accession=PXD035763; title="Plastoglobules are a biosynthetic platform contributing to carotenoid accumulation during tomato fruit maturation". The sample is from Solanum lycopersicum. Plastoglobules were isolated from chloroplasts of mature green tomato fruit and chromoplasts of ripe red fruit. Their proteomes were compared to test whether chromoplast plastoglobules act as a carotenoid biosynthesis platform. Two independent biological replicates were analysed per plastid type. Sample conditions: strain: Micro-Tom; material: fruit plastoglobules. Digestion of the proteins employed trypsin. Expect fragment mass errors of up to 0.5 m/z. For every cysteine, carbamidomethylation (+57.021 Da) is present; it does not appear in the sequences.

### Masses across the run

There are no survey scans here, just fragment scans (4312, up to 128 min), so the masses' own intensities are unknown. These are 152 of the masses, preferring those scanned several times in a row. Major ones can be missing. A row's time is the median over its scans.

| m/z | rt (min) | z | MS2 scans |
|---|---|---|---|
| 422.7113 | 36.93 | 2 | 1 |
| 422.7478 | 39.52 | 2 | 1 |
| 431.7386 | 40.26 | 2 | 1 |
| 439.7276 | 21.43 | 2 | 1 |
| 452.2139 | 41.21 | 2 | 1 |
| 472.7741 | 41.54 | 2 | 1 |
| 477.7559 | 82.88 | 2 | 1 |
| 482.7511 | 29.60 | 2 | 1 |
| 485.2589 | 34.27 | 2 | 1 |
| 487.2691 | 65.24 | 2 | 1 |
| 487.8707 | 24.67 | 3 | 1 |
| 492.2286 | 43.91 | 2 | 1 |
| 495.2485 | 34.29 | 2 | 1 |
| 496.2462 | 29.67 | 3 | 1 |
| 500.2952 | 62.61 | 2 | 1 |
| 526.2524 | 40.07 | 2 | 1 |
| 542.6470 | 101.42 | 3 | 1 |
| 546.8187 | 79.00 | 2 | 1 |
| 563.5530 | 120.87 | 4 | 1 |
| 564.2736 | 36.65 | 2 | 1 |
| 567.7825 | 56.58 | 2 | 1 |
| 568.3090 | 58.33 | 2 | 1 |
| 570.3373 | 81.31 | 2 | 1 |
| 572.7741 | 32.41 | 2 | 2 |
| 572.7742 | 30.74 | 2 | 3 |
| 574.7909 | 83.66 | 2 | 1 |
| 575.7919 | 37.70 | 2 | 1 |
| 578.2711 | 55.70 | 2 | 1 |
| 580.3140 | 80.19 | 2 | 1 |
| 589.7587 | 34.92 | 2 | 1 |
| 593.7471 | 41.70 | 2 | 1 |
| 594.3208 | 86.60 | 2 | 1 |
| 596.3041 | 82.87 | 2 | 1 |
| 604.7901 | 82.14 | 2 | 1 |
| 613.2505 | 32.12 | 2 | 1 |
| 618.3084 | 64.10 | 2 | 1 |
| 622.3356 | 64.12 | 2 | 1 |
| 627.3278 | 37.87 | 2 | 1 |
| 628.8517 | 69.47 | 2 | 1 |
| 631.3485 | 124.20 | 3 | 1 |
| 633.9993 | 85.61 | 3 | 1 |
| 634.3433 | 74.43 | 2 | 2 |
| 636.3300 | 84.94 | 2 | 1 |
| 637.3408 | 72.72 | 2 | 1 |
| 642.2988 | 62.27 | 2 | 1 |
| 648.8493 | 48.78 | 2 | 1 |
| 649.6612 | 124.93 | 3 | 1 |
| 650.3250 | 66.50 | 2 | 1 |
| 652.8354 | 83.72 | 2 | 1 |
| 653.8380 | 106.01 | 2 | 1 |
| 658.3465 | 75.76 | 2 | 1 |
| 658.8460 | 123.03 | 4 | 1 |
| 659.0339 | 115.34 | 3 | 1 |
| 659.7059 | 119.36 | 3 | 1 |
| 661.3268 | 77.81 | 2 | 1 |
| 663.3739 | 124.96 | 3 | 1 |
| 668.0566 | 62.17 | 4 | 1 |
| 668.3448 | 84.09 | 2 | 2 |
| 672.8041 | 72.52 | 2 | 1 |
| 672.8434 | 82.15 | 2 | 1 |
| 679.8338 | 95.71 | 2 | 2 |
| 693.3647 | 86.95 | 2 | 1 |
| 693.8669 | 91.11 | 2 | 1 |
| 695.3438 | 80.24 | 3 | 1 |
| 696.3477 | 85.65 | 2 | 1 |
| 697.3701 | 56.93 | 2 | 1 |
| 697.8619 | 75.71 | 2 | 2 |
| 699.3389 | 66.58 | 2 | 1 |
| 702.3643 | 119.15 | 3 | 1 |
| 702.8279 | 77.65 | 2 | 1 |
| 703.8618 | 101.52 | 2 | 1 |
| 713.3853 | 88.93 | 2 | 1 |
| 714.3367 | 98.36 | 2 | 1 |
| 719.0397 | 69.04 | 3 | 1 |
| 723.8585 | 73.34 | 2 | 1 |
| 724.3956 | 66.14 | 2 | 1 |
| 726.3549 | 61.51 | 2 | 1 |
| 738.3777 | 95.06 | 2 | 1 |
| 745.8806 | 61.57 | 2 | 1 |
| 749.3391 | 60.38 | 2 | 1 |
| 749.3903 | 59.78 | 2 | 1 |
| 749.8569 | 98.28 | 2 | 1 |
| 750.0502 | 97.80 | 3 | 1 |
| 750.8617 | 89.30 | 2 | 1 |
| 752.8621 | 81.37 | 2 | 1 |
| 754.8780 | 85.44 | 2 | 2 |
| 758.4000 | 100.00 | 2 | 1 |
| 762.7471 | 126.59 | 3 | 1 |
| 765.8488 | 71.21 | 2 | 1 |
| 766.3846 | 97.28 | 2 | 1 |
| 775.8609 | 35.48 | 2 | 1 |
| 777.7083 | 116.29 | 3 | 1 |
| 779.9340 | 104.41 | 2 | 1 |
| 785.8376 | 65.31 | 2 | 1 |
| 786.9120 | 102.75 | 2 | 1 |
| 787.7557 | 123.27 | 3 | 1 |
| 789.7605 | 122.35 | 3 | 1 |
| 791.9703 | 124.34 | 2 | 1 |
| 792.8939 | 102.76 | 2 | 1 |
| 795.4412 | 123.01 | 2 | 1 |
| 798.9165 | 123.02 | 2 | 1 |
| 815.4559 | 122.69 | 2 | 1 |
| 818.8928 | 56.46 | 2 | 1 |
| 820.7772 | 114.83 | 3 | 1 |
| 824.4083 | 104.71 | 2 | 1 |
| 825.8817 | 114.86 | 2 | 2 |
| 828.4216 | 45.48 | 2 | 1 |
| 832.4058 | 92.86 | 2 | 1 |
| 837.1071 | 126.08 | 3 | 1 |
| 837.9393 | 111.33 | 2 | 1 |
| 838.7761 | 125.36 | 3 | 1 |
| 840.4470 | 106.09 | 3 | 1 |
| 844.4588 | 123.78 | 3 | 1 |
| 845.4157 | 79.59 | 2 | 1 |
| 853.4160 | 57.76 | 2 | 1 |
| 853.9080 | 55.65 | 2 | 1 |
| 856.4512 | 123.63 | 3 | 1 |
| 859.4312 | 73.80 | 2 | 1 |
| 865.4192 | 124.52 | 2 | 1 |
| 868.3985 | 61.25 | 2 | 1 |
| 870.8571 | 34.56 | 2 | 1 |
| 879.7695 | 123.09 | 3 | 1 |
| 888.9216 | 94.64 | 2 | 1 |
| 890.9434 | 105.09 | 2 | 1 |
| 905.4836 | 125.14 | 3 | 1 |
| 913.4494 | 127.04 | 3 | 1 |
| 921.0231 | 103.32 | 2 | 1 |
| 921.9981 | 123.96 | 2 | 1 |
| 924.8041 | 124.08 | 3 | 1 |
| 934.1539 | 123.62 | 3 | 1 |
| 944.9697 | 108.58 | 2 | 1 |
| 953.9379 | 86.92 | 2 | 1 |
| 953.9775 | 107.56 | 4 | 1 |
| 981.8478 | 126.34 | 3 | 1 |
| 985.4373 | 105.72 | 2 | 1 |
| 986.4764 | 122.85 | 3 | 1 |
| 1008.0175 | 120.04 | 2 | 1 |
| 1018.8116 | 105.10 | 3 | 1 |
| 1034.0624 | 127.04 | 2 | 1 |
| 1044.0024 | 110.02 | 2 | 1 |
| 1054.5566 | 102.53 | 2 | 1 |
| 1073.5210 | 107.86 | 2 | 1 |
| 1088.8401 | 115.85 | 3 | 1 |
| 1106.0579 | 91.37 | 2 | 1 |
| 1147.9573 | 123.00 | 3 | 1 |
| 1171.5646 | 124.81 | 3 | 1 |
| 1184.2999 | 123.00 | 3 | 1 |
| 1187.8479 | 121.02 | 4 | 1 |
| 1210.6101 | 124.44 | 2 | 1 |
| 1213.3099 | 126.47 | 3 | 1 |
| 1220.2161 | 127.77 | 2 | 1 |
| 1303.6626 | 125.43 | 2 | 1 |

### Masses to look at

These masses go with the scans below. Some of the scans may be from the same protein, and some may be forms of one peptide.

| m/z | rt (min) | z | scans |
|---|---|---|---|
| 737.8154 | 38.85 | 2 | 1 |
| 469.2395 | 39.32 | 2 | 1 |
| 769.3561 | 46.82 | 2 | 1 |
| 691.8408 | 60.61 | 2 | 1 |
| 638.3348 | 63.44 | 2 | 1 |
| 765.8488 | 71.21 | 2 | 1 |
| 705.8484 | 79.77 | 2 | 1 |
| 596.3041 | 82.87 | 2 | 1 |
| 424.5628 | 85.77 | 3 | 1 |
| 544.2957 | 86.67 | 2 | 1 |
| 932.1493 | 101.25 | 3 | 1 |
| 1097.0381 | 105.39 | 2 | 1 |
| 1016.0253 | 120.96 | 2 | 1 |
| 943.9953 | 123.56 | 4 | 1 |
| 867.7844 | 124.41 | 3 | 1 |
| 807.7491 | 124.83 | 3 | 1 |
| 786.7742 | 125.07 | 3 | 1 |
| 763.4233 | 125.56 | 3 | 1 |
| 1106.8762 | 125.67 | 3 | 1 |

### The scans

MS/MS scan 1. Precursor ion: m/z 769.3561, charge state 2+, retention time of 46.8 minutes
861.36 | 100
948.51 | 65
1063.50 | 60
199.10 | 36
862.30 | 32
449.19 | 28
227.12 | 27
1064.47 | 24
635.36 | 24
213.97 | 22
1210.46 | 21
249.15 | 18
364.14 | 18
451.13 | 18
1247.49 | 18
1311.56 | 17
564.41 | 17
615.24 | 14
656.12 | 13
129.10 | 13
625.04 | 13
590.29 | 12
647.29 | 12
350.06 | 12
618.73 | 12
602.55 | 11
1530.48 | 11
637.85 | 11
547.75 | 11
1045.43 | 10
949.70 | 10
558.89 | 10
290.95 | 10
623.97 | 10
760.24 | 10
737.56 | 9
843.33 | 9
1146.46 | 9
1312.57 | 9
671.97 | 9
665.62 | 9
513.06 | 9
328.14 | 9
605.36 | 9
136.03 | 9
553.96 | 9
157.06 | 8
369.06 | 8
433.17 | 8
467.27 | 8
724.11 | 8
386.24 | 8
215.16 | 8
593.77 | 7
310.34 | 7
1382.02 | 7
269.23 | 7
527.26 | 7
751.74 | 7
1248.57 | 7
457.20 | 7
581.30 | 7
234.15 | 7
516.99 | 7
Potential peptides:
- LITM(+15.99)DSPEADGSSAK: 0.99
From: EGF-like domain-containing protein (A0A3Q7ERU3)
Fragment ions:
- 129.10: y1-H2O
- 199.10: a2
- 227.12: b2
- 310.34: b3-H2O
- 328.14: b3
- 449.19: y5
- 457.20: b4-H2O
- 564.41: y6
- 590.29: b5
- 635.36: y7
- 647.29: y13-H2O 2+
- 760.24: prec-H2O 2+
- 843.33: y9-H2O
- 861.36: y9
- 862.30: y9 M+1
- 948.51: y10
- 949.70: y10 M+1
- 1045.43: y11-H2O
- 1063.50: y11
- 1064.47: y11 M+1
- 1146.46: b11
- 1210.46: y12
- 1311.56: y13
- 1312.57: y13 M+1

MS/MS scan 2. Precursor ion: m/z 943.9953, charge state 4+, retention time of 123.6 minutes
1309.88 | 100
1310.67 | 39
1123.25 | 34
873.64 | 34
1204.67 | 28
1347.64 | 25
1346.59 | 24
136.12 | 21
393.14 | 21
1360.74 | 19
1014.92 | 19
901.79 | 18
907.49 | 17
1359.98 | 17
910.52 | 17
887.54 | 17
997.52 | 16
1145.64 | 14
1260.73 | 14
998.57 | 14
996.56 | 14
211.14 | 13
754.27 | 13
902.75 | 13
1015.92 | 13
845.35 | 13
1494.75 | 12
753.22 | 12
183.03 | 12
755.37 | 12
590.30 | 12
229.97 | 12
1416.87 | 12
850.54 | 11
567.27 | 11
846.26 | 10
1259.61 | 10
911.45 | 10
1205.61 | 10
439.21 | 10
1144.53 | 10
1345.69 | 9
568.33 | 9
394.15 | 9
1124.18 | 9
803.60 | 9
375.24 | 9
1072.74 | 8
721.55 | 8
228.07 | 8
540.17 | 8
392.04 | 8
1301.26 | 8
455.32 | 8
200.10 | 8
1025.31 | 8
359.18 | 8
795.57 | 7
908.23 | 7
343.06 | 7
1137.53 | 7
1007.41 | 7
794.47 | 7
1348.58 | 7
Potential peptides:
- QVFPLVEQLTPLYTDLINGKENFTPRPEETQR: 0.90
From: RNase H type-1 domain-containing protein (A0A3Q7E8V9)
Fragment ions:
- 136.12: Y immonium
- 200.10: a2
- 211.14: b2-NH3
- 228.07: b2
- 375.24: b3
- 455.32: b4-NH3
- 567.27: b5-H2O
- 795.57: b7-H2O
- 803.60: y20 3+
- 873.64: y22 3+
- 907.49: y23 3+
- 1014.92: y17 2+
- 1072.74: y18 2+
- 1123.25: y19 2+
- 1137.53: b10-H2O
- 1204.67: y20 2+
- 1260.73: y10
- 1309.88: y22 2+
- 1347.64: b12-H2O
- 1348.58: b12-H2O M+1
- 1416.87: y24 2+

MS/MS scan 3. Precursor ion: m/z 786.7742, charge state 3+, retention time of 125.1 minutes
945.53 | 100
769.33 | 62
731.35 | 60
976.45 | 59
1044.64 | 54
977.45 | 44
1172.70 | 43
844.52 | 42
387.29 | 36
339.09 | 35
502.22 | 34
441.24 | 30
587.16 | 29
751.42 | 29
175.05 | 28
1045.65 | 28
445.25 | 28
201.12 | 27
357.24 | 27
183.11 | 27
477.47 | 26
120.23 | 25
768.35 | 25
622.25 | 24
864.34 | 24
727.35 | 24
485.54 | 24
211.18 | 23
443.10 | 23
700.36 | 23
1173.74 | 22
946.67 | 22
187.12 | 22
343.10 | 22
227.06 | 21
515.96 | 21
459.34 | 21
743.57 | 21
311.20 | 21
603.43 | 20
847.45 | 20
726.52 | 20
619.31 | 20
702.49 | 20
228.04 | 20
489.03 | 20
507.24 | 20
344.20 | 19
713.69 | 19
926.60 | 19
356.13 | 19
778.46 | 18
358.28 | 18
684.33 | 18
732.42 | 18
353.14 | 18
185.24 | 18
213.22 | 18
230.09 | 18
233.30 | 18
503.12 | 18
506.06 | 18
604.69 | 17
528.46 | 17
Potential peptides:
- LPFITQFEPIQVTLQTDLVR: 0.98
From: Band 7 domain-containing protein (A0A3Q7GEL2)
Fragment ions:
- 120.23: F immonium
- 175.05: y1
- 183.11: a2
- 211.18: b2
- 387.29: y3
- 502.22: y4
- 587.16: y10 2+
- 603.43: y5
- 700.36: b6
- 731.35: y6
- 732.42: y6 M+1
- 844.52: y7
- 847.45: b7
- 945.53: y8
- 946.67: y8 M+1
- 976.45: b8
- 977.45: b8 M+1
- 1044.64: y9
- 1045.65: y9 M+1
- 1172.70: y10
- 1173.74: y10 M+1

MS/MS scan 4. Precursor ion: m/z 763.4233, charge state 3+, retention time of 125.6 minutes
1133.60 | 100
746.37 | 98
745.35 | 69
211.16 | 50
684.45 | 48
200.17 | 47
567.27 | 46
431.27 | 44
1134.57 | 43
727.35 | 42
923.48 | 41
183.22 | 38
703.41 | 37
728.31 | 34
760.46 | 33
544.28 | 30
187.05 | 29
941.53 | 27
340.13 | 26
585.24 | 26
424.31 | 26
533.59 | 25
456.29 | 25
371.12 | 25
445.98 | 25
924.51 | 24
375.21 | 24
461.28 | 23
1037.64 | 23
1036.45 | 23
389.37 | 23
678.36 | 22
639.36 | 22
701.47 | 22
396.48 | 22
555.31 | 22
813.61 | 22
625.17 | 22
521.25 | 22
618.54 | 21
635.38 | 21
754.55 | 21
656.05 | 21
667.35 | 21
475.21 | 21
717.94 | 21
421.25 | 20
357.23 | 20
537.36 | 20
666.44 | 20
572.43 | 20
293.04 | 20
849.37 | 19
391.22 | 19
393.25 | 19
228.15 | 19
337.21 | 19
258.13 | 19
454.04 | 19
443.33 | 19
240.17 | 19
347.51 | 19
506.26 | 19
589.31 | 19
Relative to scan 2, this peptide measures about 1484.70 Da lighter. The peaks in common include that scan's b2 and b3. Shifted by that mass, divided by the ion's charge: that scan's y22 2+ to 567.27 (y10 2+ here).
Potential peptides:
- QVFPLVEQLTPLYTDLINGK: 0.99
From: RNase H type-1 domain-containing protein (A0A3Q7E8V9)
Fragment ions:
- 200.17: a2
- 228.15: b2
- 357.23: b3-H2O
- 375.21: b3
- 431.27: y4
- 544.28: y5
- 567.27: y10 2+
- 585.24: b5
- 666.44: b6-H2O
- 667.35: b6-NH3
- 684.45: b6
- 760.46: y7
- 923.48: y8
- 941.53: b8
- 1133.60: y10
- 1134.57: y10 M+1

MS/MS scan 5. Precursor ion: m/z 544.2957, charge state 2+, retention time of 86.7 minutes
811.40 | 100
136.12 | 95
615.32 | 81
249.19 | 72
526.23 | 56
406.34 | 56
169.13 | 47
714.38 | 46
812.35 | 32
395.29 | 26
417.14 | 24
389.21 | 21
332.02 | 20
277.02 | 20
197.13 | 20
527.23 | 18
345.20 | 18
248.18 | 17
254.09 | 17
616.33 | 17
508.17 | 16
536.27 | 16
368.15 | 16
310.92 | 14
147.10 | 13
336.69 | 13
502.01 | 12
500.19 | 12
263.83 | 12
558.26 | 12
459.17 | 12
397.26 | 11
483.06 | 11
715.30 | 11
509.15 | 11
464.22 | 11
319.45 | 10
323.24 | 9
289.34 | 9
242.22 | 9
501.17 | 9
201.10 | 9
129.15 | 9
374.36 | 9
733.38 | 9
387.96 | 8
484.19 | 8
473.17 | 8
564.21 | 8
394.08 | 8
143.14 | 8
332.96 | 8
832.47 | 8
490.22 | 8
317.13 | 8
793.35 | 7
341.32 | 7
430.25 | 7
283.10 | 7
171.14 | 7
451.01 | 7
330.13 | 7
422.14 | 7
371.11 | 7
Potential peptides: no peptide assigned

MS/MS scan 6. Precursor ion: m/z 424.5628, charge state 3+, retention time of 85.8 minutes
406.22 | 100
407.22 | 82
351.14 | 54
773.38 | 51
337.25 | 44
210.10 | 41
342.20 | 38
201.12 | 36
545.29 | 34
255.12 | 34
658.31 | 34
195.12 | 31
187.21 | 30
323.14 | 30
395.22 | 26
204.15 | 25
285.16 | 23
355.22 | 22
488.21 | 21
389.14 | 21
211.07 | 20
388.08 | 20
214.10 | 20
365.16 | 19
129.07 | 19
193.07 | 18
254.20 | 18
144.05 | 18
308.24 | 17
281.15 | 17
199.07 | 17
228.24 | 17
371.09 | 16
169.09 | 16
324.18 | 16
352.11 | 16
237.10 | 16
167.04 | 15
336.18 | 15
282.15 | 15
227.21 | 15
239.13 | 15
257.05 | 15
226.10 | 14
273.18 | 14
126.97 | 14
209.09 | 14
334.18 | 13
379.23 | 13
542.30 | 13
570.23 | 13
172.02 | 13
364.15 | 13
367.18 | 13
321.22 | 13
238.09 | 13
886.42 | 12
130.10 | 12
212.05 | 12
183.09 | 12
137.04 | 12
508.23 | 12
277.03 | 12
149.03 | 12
Potential peptides:
- NGTIIDLGHFGK: 0.90
From: Polyphenol oxidase E, chloroplastic (Q08307)
Fragment ions:
- 129.07: y1-H2O
- 144.05: a2
- 172.02: b2
- 204.15: y2
- 255.12: b3-H2O
- 273.18: b3 or y5 2+
- 334.18: y3-NH3 or y9 3+
- 351.14: y3
- 352.11: y3 M+1
- 355.22: b7-H2O 2+
- 364.15: b7 2+
- 488.21: y4
- 545.29: y5
- 658.31: y6
- 773.38: y7
- 886.42: y8

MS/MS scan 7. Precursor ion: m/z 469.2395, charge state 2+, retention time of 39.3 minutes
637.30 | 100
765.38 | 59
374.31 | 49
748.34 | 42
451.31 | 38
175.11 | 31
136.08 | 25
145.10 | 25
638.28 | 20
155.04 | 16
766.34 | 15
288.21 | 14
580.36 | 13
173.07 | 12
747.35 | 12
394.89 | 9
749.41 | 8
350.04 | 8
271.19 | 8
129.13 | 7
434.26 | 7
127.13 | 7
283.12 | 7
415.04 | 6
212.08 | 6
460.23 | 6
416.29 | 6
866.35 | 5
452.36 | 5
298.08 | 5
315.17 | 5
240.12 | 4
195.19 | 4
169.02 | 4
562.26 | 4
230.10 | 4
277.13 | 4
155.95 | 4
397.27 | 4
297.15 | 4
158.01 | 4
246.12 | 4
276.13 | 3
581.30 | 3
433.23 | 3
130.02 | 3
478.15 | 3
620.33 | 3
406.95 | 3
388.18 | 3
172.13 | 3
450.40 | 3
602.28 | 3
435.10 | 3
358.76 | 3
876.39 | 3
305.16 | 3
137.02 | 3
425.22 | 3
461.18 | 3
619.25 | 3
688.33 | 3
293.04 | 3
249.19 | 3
Potential peptides:
- ATQGEYIR: 0.99
From: Delta(24)-sterol reductase (LOC543937, A0A3Q7EY91)
Fragment ions:
- 136.08: Y immonium
- 145.10: a2
- 155.04: b2-H2O
- 173.07: b2
- 175.11: y1
- 271.19: y2-NH3
- 283.12: b3-H2O
- 288.21: y2
- 374.31: y6-H2O 2+
- 433.23: y3-H2O
- 451.31: y3
- 452.36: y3 M+1
- 562.26: y4-H2O
- 580.36: y4
- 581.30: y4 M+1
- 619.25: y5-H2O
- 620.33: y5-NH3
- 637.30: y5
- 638.28: y5 M+1
- 747.35: y6-H2O
- 748.34: y6-NH3
- 749.41: y6-NH3 M+1
- 765.38: y6
- 766.34: y6 M+1
- 866.35: y7

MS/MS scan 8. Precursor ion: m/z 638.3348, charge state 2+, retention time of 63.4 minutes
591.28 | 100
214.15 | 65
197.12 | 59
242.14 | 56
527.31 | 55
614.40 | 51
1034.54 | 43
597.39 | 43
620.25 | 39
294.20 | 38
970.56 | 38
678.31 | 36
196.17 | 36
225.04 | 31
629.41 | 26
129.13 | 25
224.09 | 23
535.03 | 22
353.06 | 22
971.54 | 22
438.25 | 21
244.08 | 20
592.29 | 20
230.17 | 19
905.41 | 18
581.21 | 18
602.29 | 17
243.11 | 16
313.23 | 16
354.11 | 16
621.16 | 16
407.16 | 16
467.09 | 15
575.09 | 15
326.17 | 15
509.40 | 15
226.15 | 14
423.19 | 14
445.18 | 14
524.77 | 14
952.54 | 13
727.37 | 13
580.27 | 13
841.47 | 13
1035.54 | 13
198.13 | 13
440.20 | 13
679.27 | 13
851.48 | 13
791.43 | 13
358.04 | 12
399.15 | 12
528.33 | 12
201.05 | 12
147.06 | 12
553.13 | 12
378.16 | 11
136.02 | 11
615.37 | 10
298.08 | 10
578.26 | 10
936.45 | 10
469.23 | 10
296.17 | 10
Potential peptides:
- QIENLSPSIM(+15.99)K: 0.99
From: RNase H type-1 domain-containing protein (A0A3Q7E8V9)
Fragment ions:
- 129.13: y1-H2O
- 147.06: y1
- 214.15: a2
- 224.09: b2-H2O
- 225.04: b2-NH3
- 242.14: b2
- 294.20: y2
- 296.17: y5 2+
- 407.16: y3
- 580.27: b5-H2O
- 581.21: b5-NH3
- 591.28: y5
- 592.29: y5 M+1
- 629.41: prec-H2O 2+
- 678.31: y6
- 679.27: y6 M+1
- 791.43: y7
- 841.47: a8
- 851.48: b8-H2O
- 905.41: y8
- 1034.54: y9
- 1035.54: y9 M+1

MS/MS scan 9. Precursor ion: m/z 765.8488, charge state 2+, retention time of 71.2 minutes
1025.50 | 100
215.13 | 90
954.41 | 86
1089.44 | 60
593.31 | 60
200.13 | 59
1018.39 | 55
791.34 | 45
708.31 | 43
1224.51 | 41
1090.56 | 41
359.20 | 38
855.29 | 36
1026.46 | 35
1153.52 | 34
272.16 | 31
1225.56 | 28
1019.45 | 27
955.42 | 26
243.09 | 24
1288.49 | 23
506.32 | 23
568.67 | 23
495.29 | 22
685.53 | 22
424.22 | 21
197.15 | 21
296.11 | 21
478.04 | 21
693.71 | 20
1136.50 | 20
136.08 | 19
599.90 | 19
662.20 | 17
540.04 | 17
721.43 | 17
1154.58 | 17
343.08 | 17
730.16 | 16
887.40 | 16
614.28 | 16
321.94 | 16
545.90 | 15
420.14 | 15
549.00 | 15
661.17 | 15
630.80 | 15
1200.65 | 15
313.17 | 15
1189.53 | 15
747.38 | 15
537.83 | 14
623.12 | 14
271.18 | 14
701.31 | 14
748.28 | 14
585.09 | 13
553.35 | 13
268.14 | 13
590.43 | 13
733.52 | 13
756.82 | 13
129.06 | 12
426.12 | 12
Potential peptides:
- EIAQAYM(+15.99)DSFSPR: 0.99
From: Delta(24)-sterol reductase (LOC543937, A0A3Q7EY91)
Fragment ions:
- 136.08: Y immonium
- 215.13: a2
- 243.09: b2
- 272.16: y2
- 296.11: b3-H2O
- 359.20: y3
- 424.22: b4-H2O
- 495.29: b5-H2O
- 506.32: y4
- 593.31: y5
- 701.31: y12 2+
- 708.31: y6
- 756.82: prec-H2O 2+
- 855.29: y7
- 1018.39: y8
- 1019.45: y8 M+1
- 1025.50: b9
- 1026.46: b9 M+1
- 1089.44: y9
- 1090.56: y9 M+1
- 1288.49: y11

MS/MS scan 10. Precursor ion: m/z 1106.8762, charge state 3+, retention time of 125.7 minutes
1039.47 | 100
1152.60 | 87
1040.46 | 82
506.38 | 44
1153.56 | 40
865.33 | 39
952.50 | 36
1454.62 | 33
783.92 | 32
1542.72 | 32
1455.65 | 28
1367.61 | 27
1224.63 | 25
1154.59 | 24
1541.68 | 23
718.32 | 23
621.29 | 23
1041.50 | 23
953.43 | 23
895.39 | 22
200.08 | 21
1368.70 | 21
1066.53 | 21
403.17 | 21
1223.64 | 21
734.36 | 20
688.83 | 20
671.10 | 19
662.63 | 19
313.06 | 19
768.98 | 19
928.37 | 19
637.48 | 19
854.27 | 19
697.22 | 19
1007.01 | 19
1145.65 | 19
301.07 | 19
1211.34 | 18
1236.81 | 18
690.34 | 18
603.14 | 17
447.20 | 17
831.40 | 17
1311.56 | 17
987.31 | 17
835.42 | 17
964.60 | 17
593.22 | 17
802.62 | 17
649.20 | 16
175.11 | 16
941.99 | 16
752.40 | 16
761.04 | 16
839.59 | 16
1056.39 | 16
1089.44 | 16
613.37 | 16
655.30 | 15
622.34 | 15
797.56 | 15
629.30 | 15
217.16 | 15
Potential peptides:
- FKDDTIDETSTLAQVLSSGSAISSMLDMSIR: 0.90
From: RNase H type-1 domain-containing protein (A0A3Q7E8V9)
Fragment ions:
- 175.11: y1
- 506.38: y4
- 621.29: y5
- 734.36: y6
- 835.42: b7
- 865.33: y7
- 952.50: y8
- 953.43: y8 M+1
- 964.60: b8
- 1039.47: y9
- 1040.46: y9 M+1
- 1152.60: y10
- 1153.56: y10 M+1
- 1223.64: y11
- 1367.61: y13
- 1368.70: y13 M+1
- 1454.62: y14
- 1455.65: y14 M+1
- 1541.68: y15

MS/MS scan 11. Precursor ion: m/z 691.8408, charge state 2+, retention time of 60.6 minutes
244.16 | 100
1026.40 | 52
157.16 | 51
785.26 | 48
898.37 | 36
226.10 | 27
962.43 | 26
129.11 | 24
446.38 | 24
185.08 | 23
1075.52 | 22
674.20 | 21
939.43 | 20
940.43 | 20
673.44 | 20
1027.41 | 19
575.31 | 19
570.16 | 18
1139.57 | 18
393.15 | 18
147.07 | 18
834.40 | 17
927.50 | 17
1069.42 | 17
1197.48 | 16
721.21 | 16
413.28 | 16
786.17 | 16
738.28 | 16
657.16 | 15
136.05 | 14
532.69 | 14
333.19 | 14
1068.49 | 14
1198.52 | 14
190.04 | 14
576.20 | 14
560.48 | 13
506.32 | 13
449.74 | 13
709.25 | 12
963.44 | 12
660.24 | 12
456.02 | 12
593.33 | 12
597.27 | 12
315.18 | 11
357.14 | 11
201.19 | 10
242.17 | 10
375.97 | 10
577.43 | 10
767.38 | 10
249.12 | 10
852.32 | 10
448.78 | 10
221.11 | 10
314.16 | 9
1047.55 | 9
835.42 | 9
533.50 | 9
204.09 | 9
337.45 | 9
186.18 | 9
Potential peptides: unknown

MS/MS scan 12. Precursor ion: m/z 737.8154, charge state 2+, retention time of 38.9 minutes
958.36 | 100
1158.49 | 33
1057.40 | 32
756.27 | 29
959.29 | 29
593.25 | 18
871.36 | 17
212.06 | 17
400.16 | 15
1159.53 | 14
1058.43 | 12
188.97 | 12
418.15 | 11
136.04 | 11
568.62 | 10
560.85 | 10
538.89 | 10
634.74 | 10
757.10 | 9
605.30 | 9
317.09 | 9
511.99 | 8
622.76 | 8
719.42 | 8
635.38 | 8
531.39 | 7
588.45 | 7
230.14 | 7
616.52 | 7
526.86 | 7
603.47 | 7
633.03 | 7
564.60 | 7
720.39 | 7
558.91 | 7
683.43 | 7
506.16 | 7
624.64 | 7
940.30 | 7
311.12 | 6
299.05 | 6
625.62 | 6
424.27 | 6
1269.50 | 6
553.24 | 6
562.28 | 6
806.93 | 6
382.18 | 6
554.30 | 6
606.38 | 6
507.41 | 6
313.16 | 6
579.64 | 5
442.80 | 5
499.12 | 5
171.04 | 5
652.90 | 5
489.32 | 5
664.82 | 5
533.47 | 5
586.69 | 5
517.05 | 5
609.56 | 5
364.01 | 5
Potential peptides:
- STQTVSDYSCNGR: 0.99
From: DUF7906 domain-containing protein (LOC101259498, A0A3Q7F8U8)
Fragment ions:
- 136.04: Y immonium
- 171.04: b2-H2O
- 188.97: b2
- 299.05: b3-H2O
- 317.09: b3
- 400.16: b4-H2O
- 418.15: b4
- 489.32: a5
- 506.16: y4
- 593.25: y5
- 634.74: y11-H2O 2+
- 719.42: b7
- 756.27: y6
- 757.10: y6 M+1
- 871.36: y7
- 940.30: y8-H2O
- 958.36: y8
- 959.29: y8 M+1
- 1057.40: y9
- 1058.43: y9 M+1
- 1158.49: y10
- 1159.53: y10 M+1
- 1269.50: y11-NH3

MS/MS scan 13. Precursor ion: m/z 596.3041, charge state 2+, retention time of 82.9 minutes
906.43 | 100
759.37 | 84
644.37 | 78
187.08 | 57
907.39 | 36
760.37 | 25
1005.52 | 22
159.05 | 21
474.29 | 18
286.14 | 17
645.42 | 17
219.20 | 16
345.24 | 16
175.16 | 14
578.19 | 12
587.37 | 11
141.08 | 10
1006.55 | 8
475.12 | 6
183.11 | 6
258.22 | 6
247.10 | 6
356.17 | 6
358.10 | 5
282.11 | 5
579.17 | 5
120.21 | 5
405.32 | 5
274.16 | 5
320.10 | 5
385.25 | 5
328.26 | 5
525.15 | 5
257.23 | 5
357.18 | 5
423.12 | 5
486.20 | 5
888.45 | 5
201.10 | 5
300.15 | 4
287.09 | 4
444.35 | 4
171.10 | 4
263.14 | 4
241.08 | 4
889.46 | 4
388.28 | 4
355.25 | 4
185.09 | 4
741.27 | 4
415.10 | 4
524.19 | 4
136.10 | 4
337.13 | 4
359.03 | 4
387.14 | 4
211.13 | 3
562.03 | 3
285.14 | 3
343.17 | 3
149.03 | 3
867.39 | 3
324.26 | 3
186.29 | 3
Potential peptides:
- GEVFDGIEAVR: 0.99
From: Delta(24)-sterol reductase (LOC543937, A0A3Q7EY91)
Fragment ions:
- 120.21: F immonium
- 159.05: a2
- 175.16: y1
- 187.08: b2
- 257.23: y2-NH3
- 258.22: a3
- 274.16: y2
- 286.14: b3
- 328.26: y3-NH3
- 345.24: y3
- 474.29: y4
- 475.12: y4 M+1
- 587.37: y5
- 644.37: y6
- 645.42: y6 M+1
- 759.37: y7
- 760.37: y7 M+1
- 888.45: y8-H2O
- 906.43: y8
- 907.39: y8 M+1
- 1005.52: y9
- 1006.55: y9 M+1

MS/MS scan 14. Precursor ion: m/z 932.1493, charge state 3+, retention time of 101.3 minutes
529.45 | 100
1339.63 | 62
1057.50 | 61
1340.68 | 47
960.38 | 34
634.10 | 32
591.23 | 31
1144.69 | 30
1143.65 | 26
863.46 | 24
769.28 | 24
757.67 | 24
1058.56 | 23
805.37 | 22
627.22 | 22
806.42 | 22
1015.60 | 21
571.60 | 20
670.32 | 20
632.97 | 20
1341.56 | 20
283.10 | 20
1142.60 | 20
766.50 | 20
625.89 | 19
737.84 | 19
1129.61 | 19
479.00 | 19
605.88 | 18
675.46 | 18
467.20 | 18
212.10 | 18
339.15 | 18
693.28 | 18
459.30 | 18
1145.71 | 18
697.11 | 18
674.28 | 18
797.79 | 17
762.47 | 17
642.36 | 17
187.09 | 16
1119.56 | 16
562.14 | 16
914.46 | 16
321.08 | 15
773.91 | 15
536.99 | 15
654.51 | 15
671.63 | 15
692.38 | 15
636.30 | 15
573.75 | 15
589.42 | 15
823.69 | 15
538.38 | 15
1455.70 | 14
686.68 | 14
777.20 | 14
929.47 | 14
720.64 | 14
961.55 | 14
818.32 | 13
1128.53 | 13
Potential peptides:
- TLPGDHALPLQQALPNAPPGMTDAVNR: 0.99
From: RNase H type-1 domain-containing protein (A0A3Q7E8V9)
Fragment ions:
- 187.09: a2
- 459.30: y4
- 529.45: y10 2+
- 636.30: b12 2+
- 670.32: y13 2+
- 674.28: b7-H2O
- 675.46: y6
- 692.38: b7
- 762.47: y15 2+
- 777.20: b15 2+
- 805.37: b8
- 806.42: y7
- 863.46: y8
- 960.38: y9
- 961.55: y9 M+1
- 1015.60: b10
- 1057.50: y10
- 1058.56: y10 M+1
- 1128.53: y11
- 1143.65: b11
- 1339.63: y13
- 1340.68: y13 M+1
- 1455.70: b14

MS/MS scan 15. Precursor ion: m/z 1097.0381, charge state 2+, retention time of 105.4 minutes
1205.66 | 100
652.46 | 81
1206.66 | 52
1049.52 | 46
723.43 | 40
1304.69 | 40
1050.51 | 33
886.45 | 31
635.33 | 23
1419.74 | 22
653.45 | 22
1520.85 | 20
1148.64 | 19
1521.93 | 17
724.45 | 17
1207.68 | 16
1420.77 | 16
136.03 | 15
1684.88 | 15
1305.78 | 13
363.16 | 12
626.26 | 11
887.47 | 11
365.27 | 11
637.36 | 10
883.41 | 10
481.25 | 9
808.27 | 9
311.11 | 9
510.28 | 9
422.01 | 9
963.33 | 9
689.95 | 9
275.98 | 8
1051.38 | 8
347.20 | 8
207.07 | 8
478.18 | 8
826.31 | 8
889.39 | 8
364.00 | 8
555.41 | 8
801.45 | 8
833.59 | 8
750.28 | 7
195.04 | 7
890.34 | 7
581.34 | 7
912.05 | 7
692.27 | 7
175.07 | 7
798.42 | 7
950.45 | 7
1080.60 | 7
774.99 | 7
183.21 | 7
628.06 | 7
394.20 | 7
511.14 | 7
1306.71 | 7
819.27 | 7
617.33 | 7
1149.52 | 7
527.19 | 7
Potential peptides:
- YAQM(+15.99)YTDVGVYYAPGPILR: 0.99
From: Delta(24)-sterol reductase (LOC543937, A0A3Q7EY91)
Fragment ions:
- 175.07: y1
- 207.07: a2
- 363.16: b3
- 481.25: y4-NH3
- 510.28: b4
- 555.41: y5
- 635.33: y6-NH3
- 652.46: y6
- 653.45: y6 M+1
- 723.43: y7
- 724.45: y7 M+1
- 833.59: y15-H2O 2+
- 886.45: y8
- 887.47: y8 M+1
- 889.39: b7
- 1049.52: y9
- 1050.51: y9 M+1
- 1148.64: y10
- 1149.52: y10 M+1
- 1205.66: y11
- 1206.66: y11 M+1
- 1304.69: y12
- 1305.78: y12 M+1
- 1419.74: y13
- 1420.77: y13 M+1
- 1520.85: y14
- 1521.93: y14 M+1

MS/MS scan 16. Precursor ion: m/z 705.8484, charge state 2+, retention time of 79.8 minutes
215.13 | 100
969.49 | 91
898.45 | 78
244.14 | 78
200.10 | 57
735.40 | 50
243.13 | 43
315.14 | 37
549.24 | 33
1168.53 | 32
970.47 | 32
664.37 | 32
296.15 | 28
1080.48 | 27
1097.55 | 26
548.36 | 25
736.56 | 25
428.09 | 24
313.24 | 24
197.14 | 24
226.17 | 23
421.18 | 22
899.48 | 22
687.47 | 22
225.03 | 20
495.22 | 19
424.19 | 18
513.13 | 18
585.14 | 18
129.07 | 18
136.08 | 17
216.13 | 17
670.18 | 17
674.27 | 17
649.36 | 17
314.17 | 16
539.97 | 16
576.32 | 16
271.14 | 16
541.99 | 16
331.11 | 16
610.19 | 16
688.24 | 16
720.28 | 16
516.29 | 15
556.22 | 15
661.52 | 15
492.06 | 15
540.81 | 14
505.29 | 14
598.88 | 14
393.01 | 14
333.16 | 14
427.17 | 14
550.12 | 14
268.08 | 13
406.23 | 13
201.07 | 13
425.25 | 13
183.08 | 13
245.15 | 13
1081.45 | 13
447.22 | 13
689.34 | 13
Potential peptides:
- ELAQAYADSFAPK: 0.99
From: a variant or close relative of Delta(24)-sterol reductase (LOC543937, A0A3Q7EY91)
Fragment ions:
- 129.07: y1-H2O
- 136.08: Y immonium
- 215.13: a2
- 225.03: b2-H2O
- 226.17: y2-H2O
- 243.13: b2
- 244.14: y2
- 296.15: b3-H2O
- 314.17: b3
- 315.14: y3
- 424.19: b4-H2O
- 495.22: b5-H2O
- 513.13: b5
- 549.24: y5
- 550.12: y5 M+1
- 664.37: y6
- 735.40: y7
- 736.56: y7 M+1
- 898.45: y8
- 899.48: y8 M+1
- 969.49: y9
- 970.47: y9 M+1
- 1080.48: y10-NH3
- 1081.45: y10-NH3 M+1
- 1097.55: y10
- 1168.53: y11

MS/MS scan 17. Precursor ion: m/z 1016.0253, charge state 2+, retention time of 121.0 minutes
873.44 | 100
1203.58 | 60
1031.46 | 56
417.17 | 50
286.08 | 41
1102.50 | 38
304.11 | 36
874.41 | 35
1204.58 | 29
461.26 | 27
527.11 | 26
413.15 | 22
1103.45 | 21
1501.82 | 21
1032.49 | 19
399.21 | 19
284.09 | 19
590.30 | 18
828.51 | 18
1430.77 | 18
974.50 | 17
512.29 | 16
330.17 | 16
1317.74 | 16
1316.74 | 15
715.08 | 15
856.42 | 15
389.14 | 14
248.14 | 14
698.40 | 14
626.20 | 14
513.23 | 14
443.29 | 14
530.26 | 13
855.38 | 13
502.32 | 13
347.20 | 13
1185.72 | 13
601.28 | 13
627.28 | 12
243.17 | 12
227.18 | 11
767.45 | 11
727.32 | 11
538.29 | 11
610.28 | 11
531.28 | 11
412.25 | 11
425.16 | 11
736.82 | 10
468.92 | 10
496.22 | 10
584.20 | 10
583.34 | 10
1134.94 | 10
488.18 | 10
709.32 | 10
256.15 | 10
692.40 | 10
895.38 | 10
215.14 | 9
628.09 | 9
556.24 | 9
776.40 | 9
Potential peptides:
- SSELLANLTAGTPWENVTK: 0.99
From: RNase H type-1 domain-containing protein (A0A3Q7E8V9)
Fragment ions:
- 248.14: y2
- 286.08: b3-H2O
- 304.11: b3
- 330.17: y3-NH3
- 347.20: y3
- 389.14: a4
- 399.21: b4-H2O
- 417.17: b4
- 443.29: y4-H2O
- 461.26: y4
- 502.32: a5
- 512.29: b5-H2O
- 530.26: b5
- 583.34: b6-H2O
- 590.30: y5
- 601.28: b6
- 698.40: b7-NH3
- 776.40: y6
- 828.51: b8
- 855.38: y7-H2O
- 856.42: y7-NH3
- 873.44: y7
- 874.41: y7 M+1
- 974.50: y8
- 1031.46: y9
- 1032.49: y9 M+1
- 1102.50: y10
- 1103.45: y10 M+1
- 1203.58: y11
- 1204.58: y11 M+1
- 1316.74: y12
- 1317.74: y12 M+1
- 1430.77: y13
- 1501.82: y14

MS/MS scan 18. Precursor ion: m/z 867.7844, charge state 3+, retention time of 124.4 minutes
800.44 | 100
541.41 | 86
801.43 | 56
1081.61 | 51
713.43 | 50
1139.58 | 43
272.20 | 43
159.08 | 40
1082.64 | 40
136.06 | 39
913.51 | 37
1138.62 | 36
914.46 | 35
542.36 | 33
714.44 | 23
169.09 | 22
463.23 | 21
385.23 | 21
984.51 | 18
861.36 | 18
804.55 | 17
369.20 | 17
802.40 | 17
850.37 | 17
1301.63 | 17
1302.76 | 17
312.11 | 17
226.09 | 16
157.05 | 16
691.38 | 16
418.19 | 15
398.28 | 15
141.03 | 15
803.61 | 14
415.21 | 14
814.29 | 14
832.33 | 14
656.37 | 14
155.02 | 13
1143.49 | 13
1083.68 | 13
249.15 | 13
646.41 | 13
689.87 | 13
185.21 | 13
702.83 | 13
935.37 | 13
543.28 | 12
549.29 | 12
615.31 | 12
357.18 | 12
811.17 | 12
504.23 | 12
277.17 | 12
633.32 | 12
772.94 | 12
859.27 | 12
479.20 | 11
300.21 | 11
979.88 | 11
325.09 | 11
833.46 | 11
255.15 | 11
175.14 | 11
Potential peptides:
- YLWIDLGAGPVDYGPALSGDGVLPR: 0.99
From: DUF7906 domain-containing protein (LOC101259498, A0A3Q7F8U8)
Fragment ions:
- 136.06: Y immonium
- 159.08: W immonium
- 175.14: y1
- 249.15: a2
- 255.15: y2-NH3
- 272.20: y2
- 277.17: b2
- 357.18: y7 2+
- 385.23: y3
- 463.23: b3
- 541.41: y5
- 542.36: y5 M+1
- 656.37: y6
- 691.38: b5
- 713.43: y7
- 714.44: y7 M+1
- 800.44: y8
- 801.43: y8 M+1
- 804.55: b6
- 861.36: b7
- 913.51: y9
- 984.51: y10
- 1081.61: y11
- 1082.64: y11 M+1
- 1138.62: y12
- 1301.63: y13
- 1302.76: y13 M+1

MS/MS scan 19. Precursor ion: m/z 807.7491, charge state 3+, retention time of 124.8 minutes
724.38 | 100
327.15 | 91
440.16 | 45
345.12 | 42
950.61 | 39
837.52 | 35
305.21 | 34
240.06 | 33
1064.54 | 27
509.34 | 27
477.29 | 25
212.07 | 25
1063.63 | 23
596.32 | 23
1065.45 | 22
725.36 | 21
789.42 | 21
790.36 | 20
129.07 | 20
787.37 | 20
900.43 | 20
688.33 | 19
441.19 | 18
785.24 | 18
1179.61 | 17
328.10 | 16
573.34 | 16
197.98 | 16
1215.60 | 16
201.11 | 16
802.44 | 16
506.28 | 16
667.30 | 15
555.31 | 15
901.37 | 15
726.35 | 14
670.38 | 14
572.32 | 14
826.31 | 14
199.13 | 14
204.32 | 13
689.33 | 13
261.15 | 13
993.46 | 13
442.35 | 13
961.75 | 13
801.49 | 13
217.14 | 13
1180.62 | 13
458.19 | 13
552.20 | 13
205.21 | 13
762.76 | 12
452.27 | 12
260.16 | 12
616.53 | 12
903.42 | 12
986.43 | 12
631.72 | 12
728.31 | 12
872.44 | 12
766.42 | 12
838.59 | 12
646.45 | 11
Potential peptides:
- (+42.01)-SQSLNPNPTYDVIILGASGFTGK: 0.99
From: Saccharopine dehydrogenase NADP binding domain-containing protein (LOC101268241, A0A3Q7F934)
Fragment ions:
- 129.07: y1-H2O
- 240.06: b2-H2O
- 305.21: y3
- 327.15: b3-H2O
- 345.12: b3
- 440.16: b4-H2O
- 452.27: y4
- 458.19: b4
- 509.34: y5
- 572.32: b5
- 596.32: y6
- 667.30: y7
- 724.38: y8
- 725.36: y8 M+1
- 837.52: y9
- 838.59: y9 M+1
- 950.61: y10
- 1063.63: y11

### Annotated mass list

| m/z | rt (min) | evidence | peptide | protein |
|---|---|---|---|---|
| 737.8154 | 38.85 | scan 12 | STQTVSDYSCNGR | DUF7906 domain-containing protein (A0A3Q7F8U8) |
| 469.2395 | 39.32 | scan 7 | ATQGEYIR | Delta(24)-sterol reductase (A0A3Q7EY91) |
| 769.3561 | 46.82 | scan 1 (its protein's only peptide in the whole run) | LITM(+15.99)DSPEADGSSAK | EGF-like domain-containing protein (A0A3Q7ERU3) (rests on one peptide) |
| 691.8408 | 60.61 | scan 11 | not assigned | - |
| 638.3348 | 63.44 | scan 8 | QIENLSPSIM(+15.99)K | RNase H type-1 domain-containing protein (A0A3Q7E8V9) |
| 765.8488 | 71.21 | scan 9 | EIAQAYM(+15.99)DSFSPR | Delta(24)-sterol reductase (A0A3Q7EY91) |
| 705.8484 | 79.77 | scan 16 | ELAQAYADSFAPK | a variant or close relative of Delta(24)-sterol reductase (A0A3Q7EY91) |
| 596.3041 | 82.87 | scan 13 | GEVFDGIEAVR | Delta(24)-sterol reductase (A0A3Q7EY91) |
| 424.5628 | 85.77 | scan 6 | NGTIIDLGHFGK | Polyphenol oxidase E, chloroplastic (Q08307) |
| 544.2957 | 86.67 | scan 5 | not assigned | - |
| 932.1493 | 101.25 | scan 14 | TLPGDHALPLQQALPNAPPGMTDAVNR | RNase H type-1 domain-containing protein (A0A3Q7E8V9) |
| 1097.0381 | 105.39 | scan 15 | YAQM(+15.99)YTDVGVYYAPGPILR | Delta(24)-sterol reductase (A0A3Q7EY91) |
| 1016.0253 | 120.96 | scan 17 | SSELLANLTAGTPWENVTK | RNase H type-1 domain-containing protein (A0A3Q7E8V9) |
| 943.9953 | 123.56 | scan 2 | QVFPLVEQLTPLYTDLINGKENFTPRPEETQR | RNase H type-1 domain-containing protein (A0A3Q7E8V9) |
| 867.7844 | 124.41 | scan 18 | YLWIDLGAGPVDYGPALSGDGVLPR | DUF7906 domain-containing protein (A0A3Q7F8U8) |
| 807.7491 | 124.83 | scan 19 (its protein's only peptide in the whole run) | (+42.01)-SQSLNPNPTYDVIILGASGFTGK | Saccharopine dehydrogenase NADP binding domain-containing protein (A0A3Q7F934) (rests on one peptide) |
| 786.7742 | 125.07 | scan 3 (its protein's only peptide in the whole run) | LPFITQFEPIQVTLQTDLVR | Band 7 domain-containing protein (A0A3Q7GEL2) (rests on one peptide) |
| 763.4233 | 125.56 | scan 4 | QVFPLVEQLTPLYTDLINGK | RNase H type-1 domain-containing protein (A0A3Q7E8V9) |
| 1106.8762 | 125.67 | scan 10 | FKDDTIDETSTLAQVLSSGSAISSMLDMSIR | RNase H type-1 domain-containing protein (A0A3Q7E8V9) |

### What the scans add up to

- Scans 2, 4, 8, 10, 14 and 17: 6 peptides of RNase H type-1 domain-containing protein (A0A3Q7E8V9). These scans cover residues 591-633 and 649-725 of its 768 residues.
- Scans 7, 9, 13, 15 and 16: 5 peptides of Delta(24)-sterol reductase (LOC543937, A0A3Q7EY91) or of its close relatives.
- Scans 12 and 18: 2 peptides of DUF7906 domain-containing protein (LOC101259498, A0A3Q7F8U8). These scans cover residues 234-258 and 461-473 of its 678 residues.